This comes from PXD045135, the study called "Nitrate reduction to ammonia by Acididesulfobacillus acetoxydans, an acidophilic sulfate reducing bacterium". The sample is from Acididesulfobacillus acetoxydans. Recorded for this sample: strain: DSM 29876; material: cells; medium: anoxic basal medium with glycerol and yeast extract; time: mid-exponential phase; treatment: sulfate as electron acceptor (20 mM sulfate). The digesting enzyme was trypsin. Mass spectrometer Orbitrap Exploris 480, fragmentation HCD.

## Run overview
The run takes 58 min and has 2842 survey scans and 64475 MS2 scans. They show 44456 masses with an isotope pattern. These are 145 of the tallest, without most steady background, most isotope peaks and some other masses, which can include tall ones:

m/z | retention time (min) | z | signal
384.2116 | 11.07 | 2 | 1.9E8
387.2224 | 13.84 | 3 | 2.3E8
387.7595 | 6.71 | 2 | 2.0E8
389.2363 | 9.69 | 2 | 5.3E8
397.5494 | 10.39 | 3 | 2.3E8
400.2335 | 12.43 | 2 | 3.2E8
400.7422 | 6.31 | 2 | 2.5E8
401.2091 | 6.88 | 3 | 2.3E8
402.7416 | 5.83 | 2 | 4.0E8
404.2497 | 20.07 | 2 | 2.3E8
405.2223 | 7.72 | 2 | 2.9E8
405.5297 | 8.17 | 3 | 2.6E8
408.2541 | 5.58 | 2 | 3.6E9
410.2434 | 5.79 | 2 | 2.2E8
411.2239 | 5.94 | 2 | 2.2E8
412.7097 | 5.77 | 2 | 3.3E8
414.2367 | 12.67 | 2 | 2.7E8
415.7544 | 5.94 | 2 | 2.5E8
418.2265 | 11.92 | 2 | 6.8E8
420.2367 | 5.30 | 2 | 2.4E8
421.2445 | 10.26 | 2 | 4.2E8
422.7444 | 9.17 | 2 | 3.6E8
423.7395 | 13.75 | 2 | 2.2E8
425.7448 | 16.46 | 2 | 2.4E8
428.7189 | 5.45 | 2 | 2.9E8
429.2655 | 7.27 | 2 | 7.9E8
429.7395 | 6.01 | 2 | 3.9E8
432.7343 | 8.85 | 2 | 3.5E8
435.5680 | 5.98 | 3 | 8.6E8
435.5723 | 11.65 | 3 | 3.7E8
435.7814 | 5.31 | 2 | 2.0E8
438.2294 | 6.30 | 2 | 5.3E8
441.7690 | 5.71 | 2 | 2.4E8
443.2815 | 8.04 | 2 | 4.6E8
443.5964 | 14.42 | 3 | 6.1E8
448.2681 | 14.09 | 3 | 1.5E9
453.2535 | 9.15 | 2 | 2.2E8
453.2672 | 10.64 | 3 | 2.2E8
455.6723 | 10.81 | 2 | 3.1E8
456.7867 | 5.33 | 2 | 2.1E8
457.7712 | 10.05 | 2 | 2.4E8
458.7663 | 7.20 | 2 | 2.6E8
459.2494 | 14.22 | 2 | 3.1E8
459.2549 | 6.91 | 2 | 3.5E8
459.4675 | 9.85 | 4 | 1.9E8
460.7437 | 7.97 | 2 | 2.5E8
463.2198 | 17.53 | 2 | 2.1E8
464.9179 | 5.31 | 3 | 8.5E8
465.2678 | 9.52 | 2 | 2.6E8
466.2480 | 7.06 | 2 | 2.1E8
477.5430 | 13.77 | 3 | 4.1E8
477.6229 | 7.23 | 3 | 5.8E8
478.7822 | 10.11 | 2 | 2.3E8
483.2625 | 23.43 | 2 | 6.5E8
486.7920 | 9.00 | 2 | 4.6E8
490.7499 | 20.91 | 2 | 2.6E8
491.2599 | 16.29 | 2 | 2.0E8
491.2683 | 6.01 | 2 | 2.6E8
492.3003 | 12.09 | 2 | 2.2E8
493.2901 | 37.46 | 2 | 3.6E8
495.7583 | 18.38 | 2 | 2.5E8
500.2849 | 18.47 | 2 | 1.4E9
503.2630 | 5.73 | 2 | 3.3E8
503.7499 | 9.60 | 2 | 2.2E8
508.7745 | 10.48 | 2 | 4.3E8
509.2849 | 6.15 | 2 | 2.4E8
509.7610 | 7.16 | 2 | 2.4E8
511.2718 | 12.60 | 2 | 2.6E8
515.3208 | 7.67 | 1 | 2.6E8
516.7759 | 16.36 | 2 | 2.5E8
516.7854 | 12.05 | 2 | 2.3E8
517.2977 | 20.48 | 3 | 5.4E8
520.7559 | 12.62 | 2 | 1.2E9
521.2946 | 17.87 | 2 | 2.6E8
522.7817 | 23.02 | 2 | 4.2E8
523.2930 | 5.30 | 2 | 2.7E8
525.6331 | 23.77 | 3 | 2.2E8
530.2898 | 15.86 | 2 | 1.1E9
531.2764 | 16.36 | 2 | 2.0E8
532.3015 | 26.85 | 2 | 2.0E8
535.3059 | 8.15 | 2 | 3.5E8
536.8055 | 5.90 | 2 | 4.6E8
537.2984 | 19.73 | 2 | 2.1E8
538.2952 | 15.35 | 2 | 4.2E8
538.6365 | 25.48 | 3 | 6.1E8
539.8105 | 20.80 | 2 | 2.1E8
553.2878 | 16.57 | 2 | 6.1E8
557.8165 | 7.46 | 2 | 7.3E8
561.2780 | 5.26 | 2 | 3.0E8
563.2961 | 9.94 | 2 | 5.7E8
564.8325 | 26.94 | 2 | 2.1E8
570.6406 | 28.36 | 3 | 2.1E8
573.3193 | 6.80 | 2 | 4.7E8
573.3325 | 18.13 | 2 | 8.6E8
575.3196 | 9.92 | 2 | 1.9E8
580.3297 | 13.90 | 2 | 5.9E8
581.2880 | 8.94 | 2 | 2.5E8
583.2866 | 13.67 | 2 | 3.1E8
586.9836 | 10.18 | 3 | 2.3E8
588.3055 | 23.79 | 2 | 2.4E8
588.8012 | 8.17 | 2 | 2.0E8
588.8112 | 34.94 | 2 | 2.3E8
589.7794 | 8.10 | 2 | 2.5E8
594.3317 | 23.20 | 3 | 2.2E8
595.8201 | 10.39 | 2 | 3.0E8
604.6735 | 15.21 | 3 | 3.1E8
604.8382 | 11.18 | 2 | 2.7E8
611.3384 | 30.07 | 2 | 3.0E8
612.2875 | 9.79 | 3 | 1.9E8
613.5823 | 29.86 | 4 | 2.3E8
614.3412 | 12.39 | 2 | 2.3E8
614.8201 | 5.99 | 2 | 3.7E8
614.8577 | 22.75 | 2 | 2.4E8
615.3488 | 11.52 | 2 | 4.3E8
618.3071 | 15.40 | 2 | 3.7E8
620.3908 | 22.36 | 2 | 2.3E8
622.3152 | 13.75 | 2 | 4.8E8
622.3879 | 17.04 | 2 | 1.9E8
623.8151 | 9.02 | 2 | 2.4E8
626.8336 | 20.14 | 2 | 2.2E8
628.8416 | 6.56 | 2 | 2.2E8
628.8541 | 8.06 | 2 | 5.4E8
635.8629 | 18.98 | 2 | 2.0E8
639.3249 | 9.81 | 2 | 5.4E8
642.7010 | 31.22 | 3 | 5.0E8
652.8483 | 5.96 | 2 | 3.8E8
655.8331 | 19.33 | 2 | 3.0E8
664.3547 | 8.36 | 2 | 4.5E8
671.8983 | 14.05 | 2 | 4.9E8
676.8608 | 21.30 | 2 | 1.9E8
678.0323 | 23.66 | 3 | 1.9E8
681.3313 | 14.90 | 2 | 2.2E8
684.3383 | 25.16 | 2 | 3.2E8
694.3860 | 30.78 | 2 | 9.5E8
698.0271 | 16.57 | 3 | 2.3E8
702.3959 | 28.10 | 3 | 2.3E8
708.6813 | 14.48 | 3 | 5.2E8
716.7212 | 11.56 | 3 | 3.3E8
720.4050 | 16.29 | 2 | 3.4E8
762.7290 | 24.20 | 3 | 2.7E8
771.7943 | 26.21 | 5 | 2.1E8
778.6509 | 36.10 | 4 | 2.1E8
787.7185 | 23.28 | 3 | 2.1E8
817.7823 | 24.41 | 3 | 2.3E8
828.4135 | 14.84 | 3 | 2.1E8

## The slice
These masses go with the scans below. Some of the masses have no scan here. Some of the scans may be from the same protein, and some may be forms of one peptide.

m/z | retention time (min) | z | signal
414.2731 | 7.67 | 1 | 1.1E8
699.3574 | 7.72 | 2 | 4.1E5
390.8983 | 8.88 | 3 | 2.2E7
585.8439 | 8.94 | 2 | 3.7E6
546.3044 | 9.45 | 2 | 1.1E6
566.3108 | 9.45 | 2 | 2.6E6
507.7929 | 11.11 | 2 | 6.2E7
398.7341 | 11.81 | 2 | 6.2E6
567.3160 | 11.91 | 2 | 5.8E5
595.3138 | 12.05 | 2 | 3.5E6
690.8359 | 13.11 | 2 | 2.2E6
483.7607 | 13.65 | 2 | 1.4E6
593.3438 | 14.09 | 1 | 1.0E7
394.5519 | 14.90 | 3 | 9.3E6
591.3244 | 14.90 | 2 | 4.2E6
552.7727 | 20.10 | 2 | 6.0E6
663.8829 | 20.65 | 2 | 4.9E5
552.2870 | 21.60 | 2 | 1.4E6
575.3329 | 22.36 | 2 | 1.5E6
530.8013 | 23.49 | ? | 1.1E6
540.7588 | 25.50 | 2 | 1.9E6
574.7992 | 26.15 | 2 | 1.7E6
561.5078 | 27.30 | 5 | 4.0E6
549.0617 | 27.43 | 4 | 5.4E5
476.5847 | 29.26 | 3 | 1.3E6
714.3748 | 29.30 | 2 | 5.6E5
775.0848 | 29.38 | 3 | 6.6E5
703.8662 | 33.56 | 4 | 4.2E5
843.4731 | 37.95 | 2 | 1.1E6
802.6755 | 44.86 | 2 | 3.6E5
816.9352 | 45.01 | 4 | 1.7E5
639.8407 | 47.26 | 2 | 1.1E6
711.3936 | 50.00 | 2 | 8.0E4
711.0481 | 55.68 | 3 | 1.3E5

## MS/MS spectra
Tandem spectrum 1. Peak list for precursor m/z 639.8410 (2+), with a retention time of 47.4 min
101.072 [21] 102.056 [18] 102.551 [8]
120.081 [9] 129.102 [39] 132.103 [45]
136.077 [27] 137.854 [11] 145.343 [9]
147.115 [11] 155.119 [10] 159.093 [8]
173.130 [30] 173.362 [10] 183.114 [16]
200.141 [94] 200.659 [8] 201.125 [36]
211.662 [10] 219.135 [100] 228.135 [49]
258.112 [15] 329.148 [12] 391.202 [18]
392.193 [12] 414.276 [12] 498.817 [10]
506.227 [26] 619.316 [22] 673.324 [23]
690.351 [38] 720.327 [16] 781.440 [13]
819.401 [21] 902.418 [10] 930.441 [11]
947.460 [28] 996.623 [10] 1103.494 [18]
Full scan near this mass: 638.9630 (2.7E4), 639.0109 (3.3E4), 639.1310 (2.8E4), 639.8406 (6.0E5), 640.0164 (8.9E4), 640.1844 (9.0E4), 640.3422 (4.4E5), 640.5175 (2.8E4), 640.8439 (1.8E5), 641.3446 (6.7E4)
Peak identities: y1 +I (132.103), y2 +S (219.135), b2 +NL (228.135), b3 +Y (391.202), b4 +D (506.227), b5 +L (619.316), b6 +A (690.351), b7 +E (819.401), b8 +Q (947.460), y2-H2O (201.125), b6-NH3 (673.324), b8-NH3 (930.441), a2 (200.141), int. EQ (258.112), int. AEQ (329.148), Q immonium (101.072), E immonium (102.056), Y immonium (136.077)
Likeliest peptide: NLYDLAEQLSI (90%)
From: ATP-dependent 6-phosphofructokinase (pfkA, A0A8S0Y2V6)

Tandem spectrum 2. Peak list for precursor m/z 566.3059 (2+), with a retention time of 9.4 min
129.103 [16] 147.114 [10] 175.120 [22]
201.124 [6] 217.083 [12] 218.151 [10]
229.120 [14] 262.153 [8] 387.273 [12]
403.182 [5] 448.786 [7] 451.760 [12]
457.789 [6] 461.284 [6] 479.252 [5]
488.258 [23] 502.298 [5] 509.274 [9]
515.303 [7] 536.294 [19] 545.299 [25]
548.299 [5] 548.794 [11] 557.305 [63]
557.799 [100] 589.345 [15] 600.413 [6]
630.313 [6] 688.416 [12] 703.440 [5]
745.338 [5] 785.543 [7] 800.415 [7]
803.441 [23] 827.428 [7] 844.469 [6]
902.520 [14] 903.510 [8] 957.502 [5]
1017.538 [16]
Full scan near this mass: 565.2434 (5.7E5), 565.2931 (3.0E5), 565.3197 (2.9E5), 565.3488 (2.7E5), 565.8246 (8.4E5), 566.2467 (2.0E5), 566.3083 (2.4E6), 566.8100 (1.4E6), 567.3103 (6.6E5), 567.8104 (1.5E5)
Peak identities: y1 +R (175.120), y3 +VL (387.273), y4 +D (502.298), y7 +DAR (844.469), b3 +MRD (403.182), b5 +AR (630.313), b6 +D (745.338), b8 +VL (957.502), b8++ (479.252), y7-NH3 (827.428), precursor-H2O++ (557.305), precursor-NH3++ (557.799)
Likeliest peptide: MRDARDVLR (90%)
From: Large ribosomal subunit protein uL23 (rplW, A0A8S0VVV5)

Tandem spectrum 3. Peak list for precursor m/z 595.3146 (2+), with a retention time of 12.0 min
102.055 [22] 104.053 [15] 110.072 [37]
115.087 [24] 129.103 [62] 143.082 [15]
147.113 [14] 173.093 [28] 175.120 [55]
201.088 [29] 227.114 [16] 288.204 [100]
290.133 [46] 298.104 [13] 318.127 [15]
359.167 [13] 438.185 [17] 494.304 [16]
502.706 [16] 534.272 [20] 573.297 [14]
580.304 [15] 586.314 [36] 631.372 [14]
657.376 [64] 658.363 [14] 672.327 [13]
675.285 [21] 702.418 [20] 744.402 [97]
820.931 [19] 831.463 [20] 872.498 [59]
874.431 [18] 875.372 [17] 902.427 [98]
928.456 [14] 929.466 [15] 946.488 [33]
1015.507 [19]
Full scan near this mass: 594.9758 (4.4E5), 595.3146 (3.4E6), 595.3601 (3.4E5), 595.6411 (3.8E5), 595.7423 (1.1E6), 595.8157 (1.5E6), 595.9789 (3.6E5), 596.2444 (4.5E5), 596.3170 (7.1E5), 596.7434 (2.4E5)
Peak identities: y1 +R (175.120), y2 +L (288.204), y5 +ITE (631.372), y6 +A (702.418), y7 +E (831.463), y8 +D (946.488), b3 +SRD (359.167), b6 +EAI (672.327), b8 +TE (902.427), b9 +L (1015.507), y8-NH3 (929.466), b2-NH3 (227.114), a8 (874.431), precursor-H2O++ (586.314), E immonium (102.055)
Likeliest peptide: SRDEAITELR (99%)
From: Cyclic di-GMP phosphodiesterase response regulator RpfG (DEACI_0149, A0A8S0VVH9)

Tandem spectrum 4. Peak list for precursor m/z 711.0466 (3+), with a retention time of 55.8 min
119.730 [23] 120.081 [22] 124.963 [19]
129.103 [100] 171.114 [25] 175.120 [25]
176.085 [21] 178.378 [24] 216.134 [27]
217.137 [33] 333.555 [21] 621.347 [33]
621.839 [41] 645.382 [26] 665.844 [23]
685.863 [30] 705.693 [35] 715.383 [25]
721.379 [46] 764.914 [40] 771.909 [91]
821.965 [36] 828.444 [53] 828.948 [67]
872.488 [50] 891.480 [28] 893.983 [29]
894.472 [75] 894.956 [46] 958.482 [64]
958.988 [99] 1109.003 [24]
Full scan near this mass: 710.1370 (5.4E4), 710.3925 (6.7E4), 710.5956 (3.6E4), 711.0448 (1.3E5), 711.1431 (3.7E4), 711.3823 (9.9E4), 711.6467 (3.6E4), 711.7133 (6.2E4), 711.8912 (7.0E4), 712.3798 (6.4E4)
Peak identities: y1 +R (175.120), y12++ (621.347), y13++ +E (685.863), y14++ +A (721.379), y15++ +T (771.909), y16++ +L (828.444), y17++ +M (893.983), y18++ +E (958.482), b2 +SK (216.134), y16++ iso1 (828.948), y18++ iso1 (958.988)
Likeliest peptide: SKEMLTAEGQAAAAAQLRER (90%)
From: ATP-dependent 6-phosphofructokinase (pfkA, A0A8S0Y2V6)

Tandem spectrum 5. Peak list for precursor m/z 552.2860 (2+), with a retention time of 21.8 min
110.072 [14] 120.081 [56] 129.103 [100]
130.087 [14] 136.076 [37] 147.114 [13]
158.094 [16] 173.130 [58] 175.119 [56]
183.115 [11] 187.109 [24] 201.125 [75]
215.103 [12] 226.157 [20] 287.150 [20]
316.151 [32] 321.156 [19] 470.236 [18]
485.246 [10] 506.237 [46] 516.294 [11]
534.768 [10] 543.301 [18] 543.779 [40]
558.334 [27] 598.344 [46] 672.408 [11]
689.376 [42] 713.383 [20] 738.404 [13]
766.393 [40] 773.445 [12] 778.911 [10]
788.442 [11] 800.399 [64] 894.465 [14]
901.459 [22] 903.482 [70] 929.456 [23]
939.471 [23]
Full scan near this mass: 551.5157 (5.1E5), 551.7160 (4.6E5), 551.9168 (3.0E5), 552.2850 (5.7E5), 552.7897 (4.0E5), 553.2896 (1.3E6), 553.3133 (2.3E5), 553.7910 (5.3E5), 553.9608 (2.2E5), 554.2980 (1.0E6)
Peak identities: y1 +R (175.119), y4 +LFY (598.344), y6 +SD (800.399), b4 (506.237), b6 +LF (766.393), b7 +Y (929.456), y1-NH3 (158.094), y2-NH3 (321.156), y7-NH3 (939.471), y7-NH3++ (470.236), b2-NH3 (287.150), a7 (901.459), precursor-NH3++ (543.779), int. SDL (316.151), F immonium (120.081), Y immonium (136.076)
Likeliest peptide: FRSDLFYR (99%)
From: RNA polymerase sigma factor 54 interaction domain protein (DEACI_1252, A0A8S0W7C9)

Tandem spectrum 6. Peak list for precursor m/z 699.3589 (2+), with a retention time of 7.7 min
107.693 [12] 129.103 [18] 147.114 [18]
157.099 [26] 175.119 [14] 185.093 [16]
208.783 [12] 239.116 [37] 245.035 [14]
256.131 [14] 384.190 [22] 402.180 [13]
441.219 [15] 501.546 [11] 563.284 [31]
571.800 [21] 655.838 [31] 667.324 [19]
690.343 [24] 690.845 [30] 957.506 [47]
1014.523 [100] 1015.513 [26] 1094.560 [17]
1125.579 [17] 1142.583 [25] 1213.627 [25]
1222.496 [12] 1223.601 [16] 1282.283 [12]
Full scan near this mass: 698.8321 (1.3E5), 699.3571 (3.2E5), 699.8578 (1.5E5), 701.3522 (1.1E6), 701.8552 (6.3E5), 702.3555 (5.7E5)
Peak identities: y1 +R (175.119), y8 (957.506), y9 +G (1014.523), y10 +Q (1142.583), y10++ (571.800), y11 +A (1213.627), y12++ +P (655.838), b2 +SP (185.093), b3 +A (256.131), b4 +Q (384.190), b5 +G (441.219), b12 (1223.601), y10-NH3 (1125.579), y10-NH3++ (563.284), a2 (157.099), precursor-H2O++ (690.343), precursor-NH3++ (690.845)
Likeliest peptide: SPAQGPEAEKLDR (99%)
From: Stage 0 sporulation protein A homolog (DEACI_2090, A0A8S0VX02)

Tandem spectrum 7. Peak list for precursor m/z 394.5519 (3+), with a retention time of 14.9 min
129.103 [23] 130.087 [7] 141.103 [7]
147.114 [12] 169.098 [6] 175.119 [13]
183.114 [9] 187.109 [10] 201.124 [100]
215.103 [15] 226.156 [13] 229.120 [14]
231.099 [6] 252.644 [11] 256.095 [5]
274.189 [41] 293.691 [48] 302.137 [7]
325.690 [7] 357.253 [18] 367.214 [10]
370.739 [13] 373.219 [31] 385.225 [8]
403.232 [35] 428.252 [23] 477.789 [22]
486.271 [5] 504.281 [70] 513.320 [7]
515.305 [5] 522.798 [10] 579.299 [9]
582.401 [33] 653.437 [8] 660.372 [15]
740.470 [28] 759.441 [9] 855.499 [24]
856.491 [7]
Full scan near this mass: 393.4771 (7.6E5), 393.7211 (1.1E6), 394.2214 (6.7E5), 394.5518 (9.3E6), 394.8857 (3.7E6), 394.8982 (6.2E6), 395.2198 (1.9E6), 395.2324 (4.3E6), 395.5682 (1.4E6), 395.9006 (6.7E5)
Peak identities: y1 +R (175.119), y2 +V (274.189), y3 +E (403.232), y4 +T (504.281), y4++ (252.644), y6 +GV (660.372), y7 +V (759.441), b5 (579.299), y3-H2O (385.225), y4-H2O (486.271), precursor-CH4SO+++ (373.219)
Likeliest peptide: M[+15.9949]FKVGVTEVR (99%)
From: Large ribosomal subunit protein uL23 (rplW, A0A8S0VVV5)
Likely co-fragmented peptide: DLVDSAPKPIK/3 at m/z 394.90, with y1 (147.114), b2 (229.120), y3 (357.253), y5 (582.401), y6 (653.437), y7 (740.470), y8 (855.499)

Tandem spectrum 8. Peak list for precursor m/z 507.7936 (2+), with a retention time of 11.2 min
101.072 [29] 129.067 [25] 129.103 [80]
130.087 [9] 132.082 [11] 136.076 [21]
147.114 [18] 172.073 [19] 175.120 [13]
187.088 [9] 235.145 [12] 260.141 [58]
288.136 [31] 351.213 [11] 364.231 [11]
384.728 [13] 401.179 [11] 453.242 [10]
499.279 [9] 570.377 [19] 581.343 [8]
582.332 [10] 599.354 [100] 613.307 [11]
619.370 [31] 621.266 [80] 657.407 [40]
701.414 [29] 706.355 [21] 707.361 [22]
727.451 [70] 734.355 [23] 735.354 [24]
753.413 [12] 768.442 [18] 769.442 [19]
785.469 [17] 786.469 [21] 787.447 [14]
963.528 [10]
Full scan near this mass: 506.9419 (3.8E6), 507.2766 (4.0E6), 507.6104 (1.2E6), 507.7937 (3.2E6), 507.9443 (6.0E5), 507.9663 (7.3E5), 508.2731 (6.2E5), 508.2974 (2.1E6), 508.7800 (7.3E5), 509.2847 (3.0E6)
Peak identities: y1 +K (147.114), y5 (599.354), y6 +K (727.451), y6++ (364.231), b2 +TW (288.136), y1-H2O (129.103), y1-NH3 (130.087), y5-NH3 (582.332), a2 (260.141), precursor-NH3++ (499.279), Q immonium (101.072)
Likeliest peptide: TWKPNLQK (90%)
From: Large ribosomal subunit protein bL28 (rpmB, A0A8S0Y022)
Likely co-fragmented peptide: RDEYGIQSGIRPK/3 at m/z 506.94, with b3 (401.179), y5 (570.377), b5 (621.266), y6 (657.407), b6 (734.355), y7 (785.469)

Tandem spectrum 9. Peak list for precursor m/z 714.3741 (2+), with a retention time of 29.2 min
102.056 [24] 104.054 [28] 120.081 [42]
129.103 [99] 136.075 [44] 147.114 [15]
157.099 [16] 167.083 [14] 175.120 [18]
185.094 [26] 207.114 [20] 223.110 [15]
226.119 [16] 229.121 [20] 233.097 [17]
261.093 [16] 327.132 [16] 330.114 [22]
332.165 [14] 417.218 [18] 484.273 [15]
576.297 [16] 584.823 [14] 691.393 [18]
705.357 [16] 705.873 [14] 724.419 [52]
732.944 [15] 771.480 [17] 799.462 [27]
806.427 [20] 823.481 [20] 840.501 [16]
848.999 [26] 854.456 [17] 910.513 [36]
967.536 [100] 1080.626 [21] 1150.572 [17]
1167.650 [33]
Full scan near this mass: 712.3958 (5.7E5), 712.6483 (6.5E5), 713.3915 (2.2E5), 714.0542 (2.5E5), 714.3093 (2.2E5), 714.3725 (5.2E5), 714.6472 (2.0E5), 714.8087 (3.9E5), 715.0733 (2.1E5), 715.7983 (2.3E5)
Peak identities: y1 +R (175.120), y6 (724.419), y7 +V (823.481), y8 +S (910.513), y9 +G (967.536), y9++ (484.273), y10 +L (1080.626), y11 +S (1167.650), b2 +EM (261.093), b3-H2O (330.114), a1 (102.056), a2 (233.097), precursor-H2O++ (705.357), precursor-NH3++ (705.873), int. DI (229.121), int. MSL (332.165), M immonium (104.054)
Likeliest peptide: EMSLGSVADIIHR (99%)
From: ATP-dependent 6-phosphofructokinase (pfkA, A0A8S0Y2V6)

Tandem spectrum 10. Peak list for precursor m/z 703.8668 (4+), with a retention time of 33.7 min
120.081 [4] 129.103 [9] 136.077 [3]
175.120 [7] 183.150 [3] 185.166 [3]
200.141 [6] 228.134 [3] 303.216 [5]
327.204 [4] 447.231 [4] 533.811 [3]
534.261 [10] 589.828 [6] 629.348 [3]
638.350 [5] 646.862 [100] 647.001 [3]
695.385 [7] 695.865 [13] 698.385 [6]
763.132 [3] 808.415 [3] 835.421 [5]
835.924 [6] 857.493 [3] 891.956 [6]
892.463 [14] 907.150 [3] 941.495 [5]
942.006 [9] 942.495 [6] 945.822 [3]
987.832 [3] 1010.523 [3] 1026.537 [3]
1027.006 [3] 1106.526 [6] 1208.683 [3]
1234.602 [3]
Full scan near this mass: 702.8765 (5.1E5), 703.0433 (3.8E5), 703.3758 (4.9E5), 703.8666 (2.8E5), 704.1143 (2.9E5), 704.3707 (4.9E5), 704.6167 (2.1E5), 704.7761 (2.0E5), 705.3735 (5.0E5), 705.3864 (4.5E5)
Peak identities: y1 +R (175.120), y4 +GSQ (447.231), y5 +S (534.261), y11 (1234.602), b17++ (1027.006), b21+++ (808.415), y6-H2O (629.348), F immonium (120.081), Y immonium (136.077)
Likeliest peptide: TWKGYPFETINKLTDEELISGSQR (90%)
From: Winged helix-turn-helix DNA-binding domain protein (DEACI_0401, A0A8S0W1V4)

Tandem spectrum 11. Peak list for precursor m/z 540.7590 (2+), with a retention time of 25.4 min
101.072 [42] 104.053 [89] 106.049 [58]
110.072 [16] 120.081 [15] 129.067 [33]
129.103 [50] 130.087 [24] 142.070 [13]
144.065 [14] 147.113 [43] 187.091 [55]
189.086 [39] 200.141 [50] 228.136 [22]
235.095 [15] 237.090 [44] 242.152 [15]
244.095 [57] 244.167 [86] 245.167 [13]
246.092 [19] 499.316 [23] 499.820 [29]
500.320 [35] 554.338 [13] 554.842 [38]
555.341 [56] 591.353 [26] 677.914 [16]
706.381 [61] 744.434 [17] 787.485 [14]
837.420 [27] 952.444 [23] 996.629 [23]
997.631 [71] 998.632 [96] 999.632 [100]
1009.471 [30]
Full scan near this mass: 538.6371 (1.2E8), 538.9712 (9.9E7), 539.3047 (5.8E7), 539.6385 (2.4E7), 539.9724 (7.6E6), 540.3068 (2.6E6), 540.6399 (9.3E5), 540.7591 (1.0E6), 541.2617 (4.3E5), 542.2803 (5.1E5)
Peak identities: y1 +K (147.113), y2 +P (244.167), y5 +FSL (591.353), y6 +D (706.381), y7 +M (837.420), y8 +D (952.444), y9 +G (1009.471), b2 +AG (129.067), b3 +D (244.095), y1-H2O (129.103), y1-NH3 (130.087), a2 (101.072), M immonium (104.053), F immonium (120.081)
Likeliest peptide: AGDMDFSLPK (99%)
From: AMP-dependent synthetase/ligase (DEACI_1867, A0A8S0WNC1)

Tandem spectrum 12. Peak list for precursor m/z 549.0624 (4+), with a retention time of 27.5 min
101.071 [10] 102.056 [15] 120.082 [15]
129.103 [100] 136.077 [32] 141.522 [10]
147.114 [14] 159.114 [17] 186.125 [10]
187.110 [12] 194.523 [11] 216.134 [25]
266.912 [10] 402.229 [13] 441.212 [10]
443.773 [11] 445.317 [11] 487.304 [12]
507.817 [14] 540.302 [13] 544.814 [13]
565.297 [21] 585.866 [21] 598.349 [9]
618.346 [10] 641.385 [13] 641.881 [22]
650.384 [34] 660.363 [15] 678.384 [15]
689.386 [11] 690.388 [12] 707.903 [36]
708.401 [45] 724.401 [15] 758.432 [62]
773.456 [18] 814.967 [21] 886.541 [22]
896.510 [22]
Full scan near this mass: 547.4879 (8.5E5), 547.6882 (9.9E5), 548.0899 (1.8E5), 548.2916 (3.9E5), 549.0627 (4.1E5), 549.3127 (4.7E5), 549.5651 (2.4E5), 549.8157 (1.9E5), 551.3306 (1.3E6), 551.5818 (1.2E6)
Peak identities: y1 +K (147.114), y4 +LGK (445.317), y7 +AEQ (773.456), y8 +L (886.541), y8++ (443.773), y9++ +K (507.817), y11++ +GV (585.866), y12++ +E (650.384), y13++ +D (707.903), y14++ +T (758.432), y15++ +L (814.967), y16++ +Y (896.510), b2 +SK (216.134), b4 +SV (402.229), b5 +Y (565.297), b6 +L (678.384), y1-H2O (129.103), y12-H2O++ (641.385), y12-NH3++ (641.881), b6-H2O (660.363), int. SV-CO (159.114), int. GK (186.125), int. SV (187.110), Q immonium (101.071), E immonium (102.056), Y immonium (136.077), y13++ iso1 (708.401)
Likeliest peptide: SKSVYLTDEGVKLAEQLGKK (99%)
From: Winged helix-turn-helix DNA-binding domain protein (DEACI_0401, A0A8S0W1V4)

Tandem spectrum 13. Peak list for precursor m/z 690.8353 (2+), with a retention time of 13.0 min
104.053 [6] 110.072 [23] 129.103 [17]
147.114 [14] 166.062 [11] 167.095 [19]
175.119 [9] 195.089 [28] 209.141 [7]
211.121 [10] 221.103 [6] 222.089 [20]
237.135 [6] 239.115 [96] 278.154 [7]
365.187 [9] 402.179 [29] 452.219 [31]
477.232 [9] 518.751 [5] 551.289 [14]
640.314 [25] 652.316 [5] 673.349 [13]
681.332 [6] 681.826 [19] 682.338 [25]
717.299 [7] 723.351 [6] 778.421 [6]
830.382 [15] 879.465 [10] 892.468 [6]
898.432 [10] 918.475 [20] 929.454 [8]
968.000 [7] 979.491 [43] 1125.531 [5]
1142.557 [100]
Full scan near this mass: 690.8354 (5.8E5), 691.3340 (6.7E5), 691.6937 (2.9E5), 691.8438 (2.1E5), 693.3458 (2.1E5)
Peak identities: y1 +K (147.114), y2 +M (278.154), y3 +S (365.187), y4 +S (452.219), y5 +V (551.289), y7 +NL (778.421), y8 +N (892.468), y9 +S (979.491), y10 +Y (1142.557), y11++ +H (640.314), b2 +TH (239.115), b3 +Y (402.179), b6 +SNN (717.299), b7 +L (830.382), b8 +V (929.454), y1-H2O (129.103), y10-NH3 (1125.531), b2-H2O (221.103), a2 (211.121), precursor-H2O++ (681.826), M immonium (104.053), H immonium (110.072)
Likeliest peptide: THYSNNLVSSMK (99%)
From: AMP-dependent synthetase/ligase (DEACI_1867, A0A8S0WNC1)

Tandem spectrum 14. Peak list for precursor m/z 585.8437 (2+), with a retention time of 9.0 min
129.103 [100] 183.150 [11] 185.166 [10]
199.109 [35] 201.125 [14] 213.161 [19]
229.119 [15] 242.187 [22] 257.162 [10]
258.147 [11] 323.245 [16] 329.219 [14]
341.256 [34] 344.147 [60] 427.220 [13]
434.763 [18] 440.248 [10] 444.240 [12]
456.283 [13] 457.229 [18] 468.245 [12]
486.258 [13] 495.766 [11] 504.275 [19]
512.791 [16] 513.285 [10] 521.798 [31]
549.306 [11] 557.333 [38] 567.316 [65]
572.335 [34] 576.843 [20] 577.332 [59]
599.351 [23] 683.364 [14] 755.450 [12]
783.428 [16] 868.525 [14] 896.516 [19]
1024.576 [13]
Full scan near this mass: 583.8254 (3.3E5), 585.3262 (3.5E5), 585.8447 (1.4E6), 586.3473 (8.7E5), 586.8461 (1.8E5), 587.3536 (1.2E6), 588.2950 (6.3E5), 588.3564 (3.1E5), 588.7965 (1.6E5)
Peak identities: y5 (599.351), b3 +RTW (444.240), b4 +K (572.335), b6 +PN (783.428), b7 +L (896.516), b8 +Q (1024.576), b8++ (512.791), y1-H2O (129.103), y2-H2O (257.162), y2-NH3 (258.147), b7-NH3++ (440.248), b8-NH3++ (504.275), a7 (868.525), precursor-H2O++ (576.843), precursor-NH3++ (577.332), int. TWKP (513.285)
Likeliest peptide: RTWKPNLQK (99%)
From: Large ribosomal subunit protein bL28 (rpmB, A0A8S0Y022)

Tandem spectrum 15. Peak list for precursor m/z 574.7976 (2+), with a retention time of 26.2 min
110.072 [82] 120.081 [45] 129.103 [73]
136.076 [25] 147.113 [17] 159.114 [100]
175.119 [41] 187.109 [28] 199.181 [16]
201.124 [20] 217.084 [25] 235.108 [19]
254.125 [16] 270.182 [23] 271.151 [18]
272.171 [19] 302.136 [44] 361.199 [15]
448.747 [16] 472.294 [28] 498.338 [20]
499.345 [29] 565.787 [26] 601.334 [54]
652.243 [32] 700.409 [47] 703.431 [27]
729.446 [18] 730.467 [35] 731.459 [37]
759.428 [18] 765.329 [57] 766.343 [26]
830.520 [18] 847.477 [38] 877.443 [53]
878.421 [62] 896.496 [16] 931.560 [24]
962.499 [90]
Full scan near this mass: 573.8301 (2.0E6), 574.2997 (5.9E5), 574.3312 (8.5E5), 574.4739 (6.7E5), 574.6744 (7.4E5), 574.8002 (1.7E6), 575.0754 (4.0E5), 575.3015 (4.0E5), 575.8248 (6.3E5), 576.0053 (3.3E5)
Peak identities: y1 +R (175.119), y2 +P (272.171), y4 +SI (472.294), y5 +E (601.334), y6 +V (700.409), y7 +F (847.477), y8 +D (962.499), b2 +SV (187.109), b3 +D (302.136), b8 (877.443), a2 (159.114), precursor-H2O++ (565.787), int. SI (201.124), int. ES (217.084), F immonium (120.081)
Likeliest peptide: SVDFVESIPR (90%)
From: AMP-dependent synthetase/ligase (DEACI_1867, A0A8S0WNC1)

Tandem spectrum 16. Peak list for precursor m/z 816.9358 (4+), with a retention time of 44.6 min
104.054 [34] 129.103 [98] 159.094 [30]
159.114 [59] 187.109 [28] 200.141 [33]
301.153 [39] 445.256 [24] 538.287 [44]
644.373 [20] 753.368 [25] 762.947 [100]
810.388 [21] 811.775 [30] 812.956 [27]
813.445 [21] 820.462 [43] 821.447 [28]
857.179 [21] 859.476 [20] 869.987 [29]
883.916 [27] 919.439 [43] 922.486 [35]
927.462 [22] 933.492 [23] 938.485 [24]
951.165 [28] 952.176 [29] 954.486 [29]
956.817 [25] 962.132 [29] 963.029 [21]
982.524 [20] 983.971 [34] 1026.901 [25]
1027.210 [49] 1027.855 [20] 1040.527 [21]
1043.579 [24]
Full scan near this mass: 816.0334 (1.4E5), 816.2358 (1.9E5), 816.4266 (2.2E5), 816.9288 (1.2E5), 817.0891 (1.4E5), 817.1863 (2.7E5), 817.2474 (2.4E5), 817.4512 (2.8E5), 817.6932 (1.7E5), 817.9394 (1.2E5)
Peak identities: y14++ (762.947), y15++ +D (820.462), y16++ +V (869.987), y17++ +W (963.029), y25+++ (951.165), b2 +SV (187.109), b3 +N (301.153), b16++ (919.439), y1-H2O (129.103), a2 (159.114), W immonium (159.094)
Likeliest peptide: SVNLSAENKYSFWVDPAANKIEIKNAVEK (90%)
From: Large ribosomal subunit protein uL23 (rplW, A0A8S0VVV5)

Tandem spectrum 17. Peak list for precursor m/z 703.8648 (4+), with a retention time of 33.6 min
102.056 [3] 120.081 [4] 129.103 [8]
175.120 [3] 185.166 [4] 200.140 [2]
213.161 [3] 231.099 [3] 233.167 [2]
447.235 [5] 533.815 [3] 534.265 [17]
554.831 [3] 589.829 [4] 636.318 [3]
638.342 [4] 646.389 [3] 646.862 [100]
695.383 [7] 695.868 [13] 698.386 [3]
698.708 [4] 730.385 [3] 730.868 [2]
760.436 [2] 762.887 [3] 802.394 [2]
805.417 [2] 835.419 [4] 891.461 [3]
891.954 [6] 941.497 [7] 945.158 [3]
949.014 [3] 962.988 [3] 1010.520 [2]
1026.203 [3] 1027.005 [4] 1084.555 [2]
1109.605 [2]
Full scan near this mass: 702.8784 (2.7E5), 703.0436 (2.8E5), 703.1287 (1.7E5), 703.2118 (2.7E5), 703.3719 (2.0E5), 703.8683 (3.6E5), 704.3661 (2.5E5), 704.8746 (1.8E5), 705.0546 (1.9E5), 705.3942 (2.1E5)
The same precursor as scan 10 and at about the same time. Recurring here: that scan's b17++, y1, y4 and y5.
Peak identities: y1 +R (175.120), y4 +GSQ (447.235), y5 +S (534.265), y7 +LI (760.436), b5 (636.318), b17++ (1027.005), E immonium (102.056), F immonium (120.081)
Likeliest peptide: TWKGYPFETINKLTDEELISGSQR (60%); alternatively other (40%)
From: Winged helix-turn-helix DNA-binding domain protein (DEACI_0401, A0A8S0W1V4), if the peptide is right

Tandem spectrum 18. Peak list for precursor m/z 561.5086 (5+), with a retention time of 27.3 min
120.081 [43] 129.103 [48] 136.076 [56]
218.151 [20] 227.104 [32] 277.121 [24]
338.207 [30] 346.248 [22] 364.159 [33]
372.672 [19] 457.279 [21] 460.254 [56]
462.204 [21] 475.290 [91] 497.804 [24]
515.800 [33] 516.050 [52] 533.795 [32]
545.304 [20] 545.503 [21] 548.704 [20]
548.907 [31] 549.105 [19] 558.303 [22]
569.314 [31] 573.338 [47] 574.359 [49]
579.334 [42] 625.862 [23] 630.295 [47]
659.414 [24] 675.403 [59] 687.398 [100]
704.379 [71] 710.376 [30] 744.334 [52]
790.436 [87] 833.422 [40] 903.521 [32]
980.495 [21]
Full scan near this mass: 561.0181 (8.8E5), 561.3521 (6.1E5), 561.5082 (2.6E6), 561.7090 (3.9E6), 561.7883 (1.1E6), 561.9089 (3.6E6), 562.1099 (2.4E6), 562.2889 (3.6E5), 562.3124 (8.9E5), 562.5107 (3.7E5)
Peak identities: no ion series assigned
Likeliest peptide: unassigned

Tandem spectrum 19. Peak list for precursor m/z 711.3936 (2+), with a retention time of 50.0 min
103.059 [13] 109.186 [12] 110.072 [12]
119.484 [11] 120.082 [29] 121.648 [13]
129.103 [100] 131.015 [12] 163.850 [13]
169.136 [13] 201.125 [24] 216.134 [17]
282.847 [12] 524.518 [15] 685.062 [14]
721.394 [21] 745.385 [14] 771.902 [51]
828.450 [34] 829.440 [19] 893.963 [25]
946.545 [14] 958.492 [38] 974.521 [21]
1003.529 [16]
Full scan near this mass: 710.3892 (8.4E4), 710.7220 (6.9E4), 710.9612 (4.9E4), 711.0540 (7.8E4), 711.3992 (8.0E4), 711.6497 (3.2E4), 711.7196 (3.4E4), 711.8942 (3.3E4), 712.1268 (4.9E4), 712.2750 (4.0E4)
Peak identities: no ion series assigned
Likeliest peptide: not identified

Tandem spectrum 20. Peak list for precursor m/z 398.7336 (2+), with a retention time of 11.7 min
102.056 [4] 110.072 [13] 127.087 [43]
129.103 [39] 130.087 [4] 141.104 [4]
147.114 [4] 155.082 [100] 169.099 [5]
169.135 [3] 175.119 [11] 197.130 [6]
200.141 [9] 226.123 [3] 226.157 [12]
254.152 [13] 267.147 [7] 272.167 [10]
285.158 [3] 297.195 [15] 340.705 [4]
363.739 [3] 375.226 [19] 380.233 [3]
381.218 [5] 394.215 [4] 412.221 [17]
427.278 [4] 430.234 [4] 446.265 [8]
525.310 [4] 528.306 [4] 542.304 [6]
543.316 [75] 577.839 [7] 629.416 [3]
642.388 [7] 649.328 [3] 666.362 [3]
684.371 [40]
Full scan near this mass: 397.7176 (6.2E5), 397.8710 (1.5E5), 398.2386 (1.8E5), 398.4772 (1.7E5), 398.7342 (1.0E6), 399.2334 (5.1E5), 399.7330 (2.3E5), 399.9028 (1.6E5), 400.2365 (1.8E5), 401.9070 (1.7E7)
Peak identities: y3 +KDL (375.226), y4 +A (446.265), y5 +P (543.316), y6 +V (642.388), b2 +GP (155.082), b3 +V (254.152), y5-H2O (525.310), a2 (127.087), a3 (226.157), int. PA-CO (141.104), int. PA (169.099), int. PV-CO (169.135), int. PV (197.130), int. AK (200.141), int. PAK (297.195), int. PAKD (412.221)
Likeliest peptide: GPVPAKDL (98%)
From: Acetolactate synthase small subunit (DEACI_2361, A0A8S0WP53)

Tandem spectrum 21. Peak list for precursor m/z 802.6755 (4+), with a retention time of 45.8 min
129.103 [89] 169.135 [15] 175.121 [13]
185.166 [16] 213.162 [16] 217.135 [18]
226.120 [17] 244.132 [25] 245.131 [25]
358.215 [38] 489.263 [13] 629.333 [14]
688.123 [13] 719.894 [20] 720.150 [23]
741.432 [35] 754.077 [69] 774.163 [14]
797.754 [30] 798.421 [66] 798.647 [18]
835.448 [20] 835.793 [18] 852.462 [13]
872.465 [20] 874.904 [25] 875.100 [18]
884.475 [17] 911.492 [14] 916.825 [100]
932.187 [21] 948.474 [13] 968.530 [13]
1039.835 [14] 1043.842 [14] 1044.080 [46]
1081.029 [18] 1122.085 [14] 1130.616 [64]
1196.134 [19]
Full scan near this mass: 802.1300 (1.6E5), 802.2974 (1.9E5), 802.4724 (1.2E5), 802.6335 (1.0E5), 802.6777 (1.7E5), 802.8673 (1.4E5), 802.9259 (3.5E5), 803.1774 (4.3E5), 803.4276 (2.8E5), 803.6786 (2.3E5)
Peak identities: no ion series assigned
Likeliest peptide: no reliable match

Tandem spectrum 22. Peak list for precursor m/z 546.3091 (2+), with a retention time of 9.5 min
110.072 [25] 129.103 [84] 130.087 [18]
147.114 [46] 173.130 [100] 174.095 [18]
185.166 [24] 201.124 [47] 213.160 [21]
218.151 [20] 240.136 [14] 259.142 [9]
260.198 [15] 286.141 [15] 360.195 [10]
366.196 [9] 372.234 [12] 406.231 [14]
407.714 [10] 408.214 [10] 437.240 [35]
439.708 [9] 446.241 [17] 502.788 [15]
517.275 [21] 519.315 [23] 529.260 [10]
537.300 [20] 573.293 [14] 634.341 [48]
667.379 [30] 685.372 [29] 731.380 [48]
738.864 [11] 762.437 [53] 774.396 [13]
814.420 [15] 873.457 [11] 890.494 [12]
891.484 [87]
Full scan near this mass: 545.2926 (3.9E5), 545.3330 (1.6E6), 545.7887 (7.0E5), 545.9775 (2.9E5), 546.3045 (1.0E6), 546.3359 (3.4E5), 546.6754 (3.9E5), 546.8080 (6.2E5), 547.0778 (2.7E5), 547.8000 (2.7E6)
Peak identities: y1 +K (147.114), y2 +A (218.151), y4 +ST (406.231), y5 +I (519.315), y6 +D (634.341), y7 +K (762.437), y8 +E (891.484), y8++ (446.241), y9++ +L (502.788), b2 +SL (201.124), b5 +EKD (573.293), y1-H2O (129.103), y1-NH3 (130.087), y8-H2O++ (437.240), a2 (173.130), precursor-H2O++ (537.300)
Likeliest peptide: SLEKDISTAK (90%)
From: Septum formation initiator (DEACI_0196, A0A8S0Y4E2)

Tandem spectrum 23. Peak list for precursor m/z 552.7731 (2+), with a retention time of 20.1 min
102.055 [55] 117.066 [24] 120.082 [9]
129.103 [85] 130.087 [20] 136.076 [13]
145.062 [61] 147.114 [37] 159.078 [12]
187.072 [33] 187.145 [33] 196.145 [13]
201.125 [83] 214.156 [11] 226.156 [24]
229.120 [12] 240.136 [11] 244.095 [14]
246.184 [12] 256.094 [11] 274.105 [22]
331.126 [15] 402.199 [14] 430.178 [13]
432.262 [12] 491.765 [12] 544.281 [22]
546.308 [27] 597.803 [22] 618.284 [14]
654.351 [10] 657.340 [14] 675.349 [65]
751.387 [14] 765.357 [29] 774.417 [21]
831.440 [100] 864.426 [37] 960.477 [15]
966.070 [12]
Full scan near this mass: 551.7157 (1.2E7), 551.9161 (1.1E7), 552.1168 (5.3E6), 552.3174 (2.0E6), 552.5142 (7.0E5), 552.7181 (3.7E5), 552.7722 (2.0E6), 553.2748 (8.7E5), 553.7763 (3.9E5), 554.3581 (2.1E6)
Peak identities: y1 +K (147.114), y2 +V (246.184), y3 +W (432.262), y4 +N (546.308), y5 +E (675.349), y6 +V (774.417), y7 +G (831.440), y8 +E (960.477), b2 +SG (145.062), b3 +E (274.105), b4 +G (331.126), y1-H2O (129.103), y1-NH3 (130.087), y5-H2O (657.340), b3-H2O (256.094), a2 (117.066), int. GE-CO (159.078), int. GE (187.072), int. VE-CO (201.125), int. VE (229.120), int. EN (244.095), int. ENW (430.178), E immonium (102.055)
Likeliest peptide: SGEGVENWVK (99%)
From: Hydrogenase accessory protein HypB (DEACI_1592, A0A8S0XXC8)

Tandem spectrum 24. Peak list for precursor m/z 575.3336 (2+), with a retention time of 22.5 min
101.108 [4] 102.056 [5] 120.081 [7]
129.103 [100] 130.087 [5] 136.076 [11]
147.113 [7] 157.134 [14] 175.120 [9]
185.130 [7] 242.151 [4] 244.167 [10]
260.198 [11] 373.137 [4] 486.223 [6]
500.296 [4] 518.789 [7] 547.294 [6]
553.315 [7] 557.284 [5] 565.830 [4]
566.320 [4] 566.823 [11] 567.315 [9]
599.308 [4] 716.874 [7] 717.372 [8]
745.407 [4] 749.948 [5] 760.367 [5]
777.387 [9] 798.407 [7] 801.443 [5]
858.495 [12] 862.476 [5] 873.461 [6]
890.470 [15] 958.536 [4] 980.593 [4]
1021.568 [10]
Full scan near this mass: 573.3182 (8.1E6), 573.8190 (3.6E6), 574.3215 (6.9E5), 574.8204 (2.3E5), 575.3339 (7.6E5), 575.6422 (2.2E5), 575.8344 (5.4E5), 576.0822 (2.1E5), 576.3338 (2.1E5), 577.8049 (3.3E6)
Peak identities: y2 +KL (260.198), y6 (745.407), y7 +L (858.495), y8 +Y (1021.568), b6 (777.387), b7 +I (890.470), b6-NH3 (760.367), a1 (101.108), a7 (862.476), precursor-H2O++ (566.320), precursor-NH3++ (566.823), int. NEE (373.137), int. LNEE (486.223), E immonium (102.056), Y immonium (136.076)
Likeliest peptide: KYLNEEIKL (99%)
From: Winged helix-turn-helix DNA-binding domain protein (DEACI_0401, A0A8S0W1V4)

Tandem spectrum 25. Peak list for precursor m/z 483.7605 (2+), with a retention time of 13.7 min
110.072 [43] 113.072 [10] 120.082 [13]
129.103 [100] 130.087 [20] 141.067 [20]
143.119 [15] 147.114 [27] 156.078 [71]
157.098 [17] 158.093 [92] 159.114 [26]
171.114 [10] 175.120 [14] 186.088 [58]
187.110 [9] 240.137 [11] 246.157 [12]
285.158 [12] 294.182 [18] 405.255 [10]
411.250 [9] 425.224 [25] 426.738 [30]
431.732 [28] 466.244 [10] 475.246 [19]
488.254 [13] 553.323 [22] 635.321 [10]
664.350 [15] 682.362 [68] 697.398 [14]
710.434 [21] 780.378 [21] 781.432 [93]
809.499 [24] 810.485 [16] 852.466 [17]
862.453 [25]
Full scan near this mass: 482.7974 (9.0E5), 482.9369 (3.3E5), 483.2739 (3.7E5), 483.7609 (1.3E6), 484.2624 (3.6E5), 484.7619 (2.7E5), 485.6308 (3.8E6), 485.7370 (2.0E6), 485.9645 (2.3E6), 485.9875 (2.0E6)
Peak identities: y1 +K (147.114), y2 +F (294.182), y3 +M (425.224), y4 +K (553.323), y5 +E (682.362), y6 +V (781.432), y7 +A (852.466), y7++ (426.738), b2 +NA (186.088), b3 +V (285.158), y1-H2O (129.103), y1-NH3 (130.087), y5-H2O (664.350), a2 (158.093), precursor-NH3++ (475.246), int. AV-CO (143.119), int. AV (171.114), int. VEKM (488.254), F immonium (120.082)
Likeliest peptide: NAVEKMFK (99%)
From: Large ribosomal subunit protein uL23 (rplW, A0A8S0VVV5)

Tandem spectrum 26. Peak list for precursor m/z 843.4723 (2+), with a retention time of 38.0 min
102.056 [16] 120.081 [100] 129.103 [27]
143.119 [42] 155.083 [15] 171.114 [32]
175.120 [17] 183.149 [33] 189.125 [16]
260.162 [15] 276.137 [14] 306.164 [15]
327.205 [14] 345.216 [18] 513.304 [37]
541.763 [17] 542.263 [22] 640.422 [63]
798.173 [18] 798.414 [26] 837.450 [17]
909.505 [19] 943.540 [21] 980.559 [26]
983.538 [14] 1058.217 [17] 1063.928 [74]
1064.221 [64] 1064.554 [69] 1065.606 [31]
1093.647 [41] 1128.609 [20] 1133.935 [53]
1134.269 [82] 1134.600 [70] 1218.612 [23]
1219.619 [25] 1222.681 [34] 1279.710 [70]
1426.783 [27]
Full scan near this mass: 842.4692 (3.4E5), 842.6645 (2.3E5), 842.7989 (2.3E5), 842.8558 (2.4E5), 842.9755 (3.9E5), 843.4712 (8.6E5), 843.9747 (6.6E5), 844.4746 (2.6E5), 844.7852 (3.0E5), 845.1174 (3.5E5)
Peak identities: y2 +GL (189.125), y3 +A (260.162), b2 +AV (171.114), b6 (640.422), b10 (980.559), b11 +I (1093.647), b12 +E (1222.681), b13 +G (1279.710), b14 +F (1426.783), a2 (143.119), int. GFA (276.137), E immonium (102.056), F immonium (120.081)
Likeliest peptide: AVVTLRPGDAIEGFAGL (99%)
From: Large ribosomal subunit protein uL23 (rplW, A0A8S0VVV5)

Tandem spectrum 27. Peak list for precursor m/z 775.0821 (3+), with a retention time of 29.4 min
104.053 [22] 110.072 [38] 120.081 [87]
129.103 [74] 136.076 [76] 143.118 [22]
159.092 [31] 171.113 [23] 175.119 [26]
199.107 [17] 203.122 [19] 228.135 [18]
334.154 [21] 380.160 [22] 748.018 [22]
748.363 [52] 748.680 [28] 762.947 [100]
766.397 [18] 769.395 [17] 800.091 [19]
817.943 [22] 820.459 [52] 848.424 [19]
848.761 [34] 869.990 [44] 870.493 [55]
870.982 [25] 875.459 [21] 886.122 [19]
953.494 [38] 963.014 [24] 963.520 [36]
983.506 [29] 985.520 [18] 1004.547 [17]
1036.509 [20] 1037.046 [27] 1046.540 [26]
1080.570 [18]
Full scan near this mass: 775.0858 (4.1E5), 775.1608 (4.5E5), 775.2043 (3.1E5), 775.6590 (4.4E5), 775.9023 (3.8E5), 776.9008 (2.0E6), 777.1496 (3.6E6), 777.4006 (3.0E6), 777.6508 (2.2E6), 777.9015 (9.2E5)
Peak identities: y14++ (762.947), y15++ +D (820.459), y16++ +V (869.990), y17++ +W (963.014), y1-H2O (129.103), b3-H2O (380.160), F immonium (120.081), Y immonium (136.076), W immonium (159.092), y16++ iso1 (870.493), y17++ iso1 (963.520)
Likeliest peptide: YSFWVDPAANKIEIKNAVEK at M+1 (60%); alternatively other (40%)
From: Large ribosomal subunit protein uL23 (rplW, A0A8S0VVV5), if the peptide is right

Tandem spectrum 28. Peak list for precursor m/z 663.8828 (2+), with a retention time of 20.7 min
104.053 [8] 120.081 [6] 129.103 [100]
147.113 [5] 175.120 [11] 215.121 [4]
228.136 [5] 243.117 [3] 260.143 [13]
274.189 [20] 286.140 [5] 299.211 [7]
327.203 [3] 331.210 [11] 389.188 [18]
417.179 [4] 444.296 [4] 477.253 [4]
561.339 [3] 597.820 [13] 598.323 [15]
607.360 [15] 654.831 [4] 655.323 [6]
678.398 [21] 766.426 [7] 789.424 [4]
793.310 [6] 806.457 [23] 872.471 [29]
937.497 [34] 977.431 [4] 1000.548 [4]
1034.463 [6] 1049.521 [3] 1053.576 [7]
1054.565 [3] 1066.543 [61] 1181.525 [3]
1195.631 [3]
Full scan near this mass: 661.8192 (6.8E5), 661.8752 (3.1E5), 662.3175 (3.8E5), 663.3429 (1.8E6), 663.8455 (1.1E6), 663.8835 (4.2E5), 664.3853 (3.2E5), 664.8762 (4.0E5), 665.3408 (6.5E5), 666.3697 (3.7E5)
Peak identities: y1 +R (175.120), y2 +V (274.189), y7 (872.471), y8 +K (1000.548), b3 +IGG (228.136), b4 +V (327.203), b10 (1053.576), a4 (299.211)
Likeliest peptide: IGGVKPTWVDVR (90%)
From: RNA polymerase sigma factor 54 interaction domain protein (DEACI_1252, A0A8S0W7C9)
Likely co-fragmented peptide: MKEMQAYIGVR/2 at m/z 663.34, with b2 (260.143), y3 (331.210), b3 (389.188), y4 (444.296), y5 (607.360), y6 (678.398), y7 (806.457), y8 (937.497), y9 (1066.543)

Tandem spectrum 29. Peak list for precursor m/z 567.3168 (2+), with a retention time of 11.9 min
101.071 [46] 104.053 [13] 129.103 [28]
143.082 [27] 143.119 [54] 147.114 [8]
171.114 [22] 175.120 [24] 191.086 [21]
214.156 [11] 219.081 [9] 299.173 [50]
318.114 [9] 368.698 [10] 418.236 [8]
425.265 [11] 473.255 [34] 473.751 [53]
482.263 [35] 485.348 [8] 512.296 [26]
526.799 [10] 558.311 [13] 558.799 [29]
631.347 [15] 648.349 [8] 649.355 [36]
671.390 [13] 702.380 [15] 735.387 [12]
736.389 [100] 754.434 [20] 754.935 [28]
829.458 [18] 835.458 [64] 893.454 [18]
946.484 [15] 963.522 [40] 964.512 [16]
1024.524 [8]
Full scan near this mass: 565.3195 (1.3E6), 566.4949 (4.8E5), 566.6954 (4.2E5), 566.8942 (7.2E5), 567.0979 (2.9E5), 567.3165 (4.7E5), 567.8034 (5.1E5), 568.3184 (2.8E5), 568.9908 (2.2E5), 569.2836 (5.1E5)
Peak identities: y1 +R (175.120), y3 +HI (425.265), y4 +S (512.296), y5 +H (649.355), y6 +S (736.389), y6++ (368.698), y7 +V (835.458), y7++ (418.236), y8 +Q (963.522), y8++ (482.263), b2 +GI (171.114), b3 +Q (299.173), y5-H2O (631.347), y8-NH3 (946.484), y8-H2O++ (473.255), y8-NH3++ (473.751), a2 (143.119), precursor-H2O++ (558.311), precursor-NH3++ (558.799), Q immonium (101.071)
Likeliest peptide: GIQVSHSHIR (99%)
From: Large ribosomal subunit protein bL28 (rpmB, A0A8S0Y022)

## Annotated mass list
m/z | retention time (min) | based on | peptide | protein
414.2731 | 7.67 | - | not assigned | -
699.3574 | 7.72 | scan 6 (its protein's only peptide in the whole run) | SPAQGPEAEKLDR | Stage 0 sporulation protein A homolog (A0A8S0VX02) (rests on one peptide)
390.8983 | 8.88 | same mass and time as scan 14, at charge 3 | RTWKPNLQK | rpmB
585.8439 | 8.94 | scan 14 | RTWKPNLQK | rpmB
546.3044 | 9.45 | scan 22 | SLEKDISTAK | Septum formation initiator (A0A8S0Y4E2)
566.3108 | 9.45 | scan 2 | MRDARDVLR | rplW
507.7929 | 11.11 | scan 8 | TWKPNLQK | rpmB
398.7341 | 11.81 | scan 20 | GPVPAKDL | Acetolactate synthase small subunit (A0A8S0WP53)
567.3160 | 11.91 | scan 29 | GIQVSHSHIR | rpmB
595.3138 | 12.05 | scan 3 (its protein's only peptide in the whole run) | SRDEAITELR | Cyclic di-GMP phosphodiesterase response regulator RpfG (A0A8S0VVH9) (rests on one peptide)
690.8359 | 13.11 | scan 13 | THYSNNLVSSMK | AMP-dependent synthetase/ligase (A0A8S0WNC1)
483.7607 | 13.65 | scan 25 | NAVEKMFK | rplW
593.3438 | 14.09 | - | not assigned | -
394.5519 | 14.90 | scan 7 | M[+15.9949]FKVGVTEVR | rplW
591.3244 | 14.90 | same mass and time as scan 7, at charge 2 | M[+15.9949]FKVGVTEVR | rplW
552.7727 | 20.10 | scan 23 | SGEGVENWVK | Hydrogenase accessory protein HypB (A0A8S0XXC8)
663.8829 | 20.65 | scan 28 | IGGVKPTWVDVR | RNA polymerase sigma factor 54 interaction domain protein (A0A8S0W7C9)
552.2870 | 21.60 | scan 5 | FRSDLFYR | RNA polymerase sigma factor 54 interaction domain protein (A0A8S0W7C9)
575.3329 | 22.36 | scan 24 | KYLNEEIKL | Winged helix-turn-helix DNA-binding domain protein (A0A8S0W1V4)
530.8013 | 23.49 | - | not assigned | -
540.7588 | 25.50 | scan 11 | AGDMDFSLPK | AMP-dependent synthetase/ligase (A0A8S0WNC1)
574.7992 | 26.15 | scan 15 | SVDFVESIPR | AMP-dependent synthetase/ligase (A0A8S0WNC1)
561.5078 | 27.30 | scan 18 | not assigned | -
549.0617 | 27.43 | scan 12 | SKSVYLTDEGVKLAEQLGKK | Winged helix-turn-helix DNA-binding domain protein (A0A8S0W1V4)
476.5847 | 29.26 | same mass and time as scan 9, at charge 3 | EMSLGSVADIIHR | pfkA
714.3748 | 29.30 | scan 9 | EMSLGSVADIIHR | pfkA
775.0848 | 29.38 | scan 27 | YSFWVDPAANKIEIKNAVEK at M+1 (uncertain) | rplW, if the peptide is right
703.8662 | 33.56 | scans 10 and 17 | TWKGYPFETINKLTDEELISGSQR | Winged helix-turn-helix DNA-binding domain protein (A0A8S0W1V4)
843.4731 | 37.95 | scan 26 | AVVTLRPGDAIEGFAGL | rplW
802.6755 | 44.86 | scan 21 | not assigned | -
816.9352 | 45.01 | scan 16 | SVNLSAENKYSFWVDPAANKIEIKNAVEK | rplW
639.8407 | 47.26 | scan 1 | NLYDLAEQLSI | pfkA
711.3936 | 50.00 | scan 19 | not assigned | -
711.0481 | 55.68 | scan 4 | SKEMLTAEGQAAAAAQLRER | pfkA

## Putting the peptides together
- Scans 1, 4 and 9: 3 peptides of ATP-dependent 6-phosphofructokinase (pfkA, A0A8S0Y2V6). These scans cover residues 55-67, 77-96 and 313-323 of its 323 residues.
- Scans 2, 7, 16, 25 and 26: 5 peptides of Large ribosomal subunit protein uL23 (rplW, A0A8S0VVV5). These scans cover residues 1-9, 17-55 and 79-95 of its 95 residues. Scan 27 may belong here too.
- Scans 5 and 28: 2 peptides of RNA polymerase sigma factor 54 interaction domain protein (DEACI_1252, A0A8S0W7C9). These scans cover residues 419-430 and 448-455 of its 618 residues.
- Scans 8, 14 and 29: 3 peptides of Large ribosomal subunit protein bL28 (rpmB, A0A8S0Y022). These scans cover residues 15-24 and 27-35 of its 63 residues.
- Scans 10, 12 and 24: 3 peptides of Winged helix-turn-helix DNA-binding domain protein (DEACI_0401, A0A8S0W1V4). These scans cover residues 31-82 of its 82 residues. Scan 17 may belong here too.
- Scans 11, 13 and 15: 3 peptides of AMP-dependent synthetase/ligase (DEACI_1867, A0A8S0WNC1). These scans cover residues 2-23 and 496-505 of its 529 residues.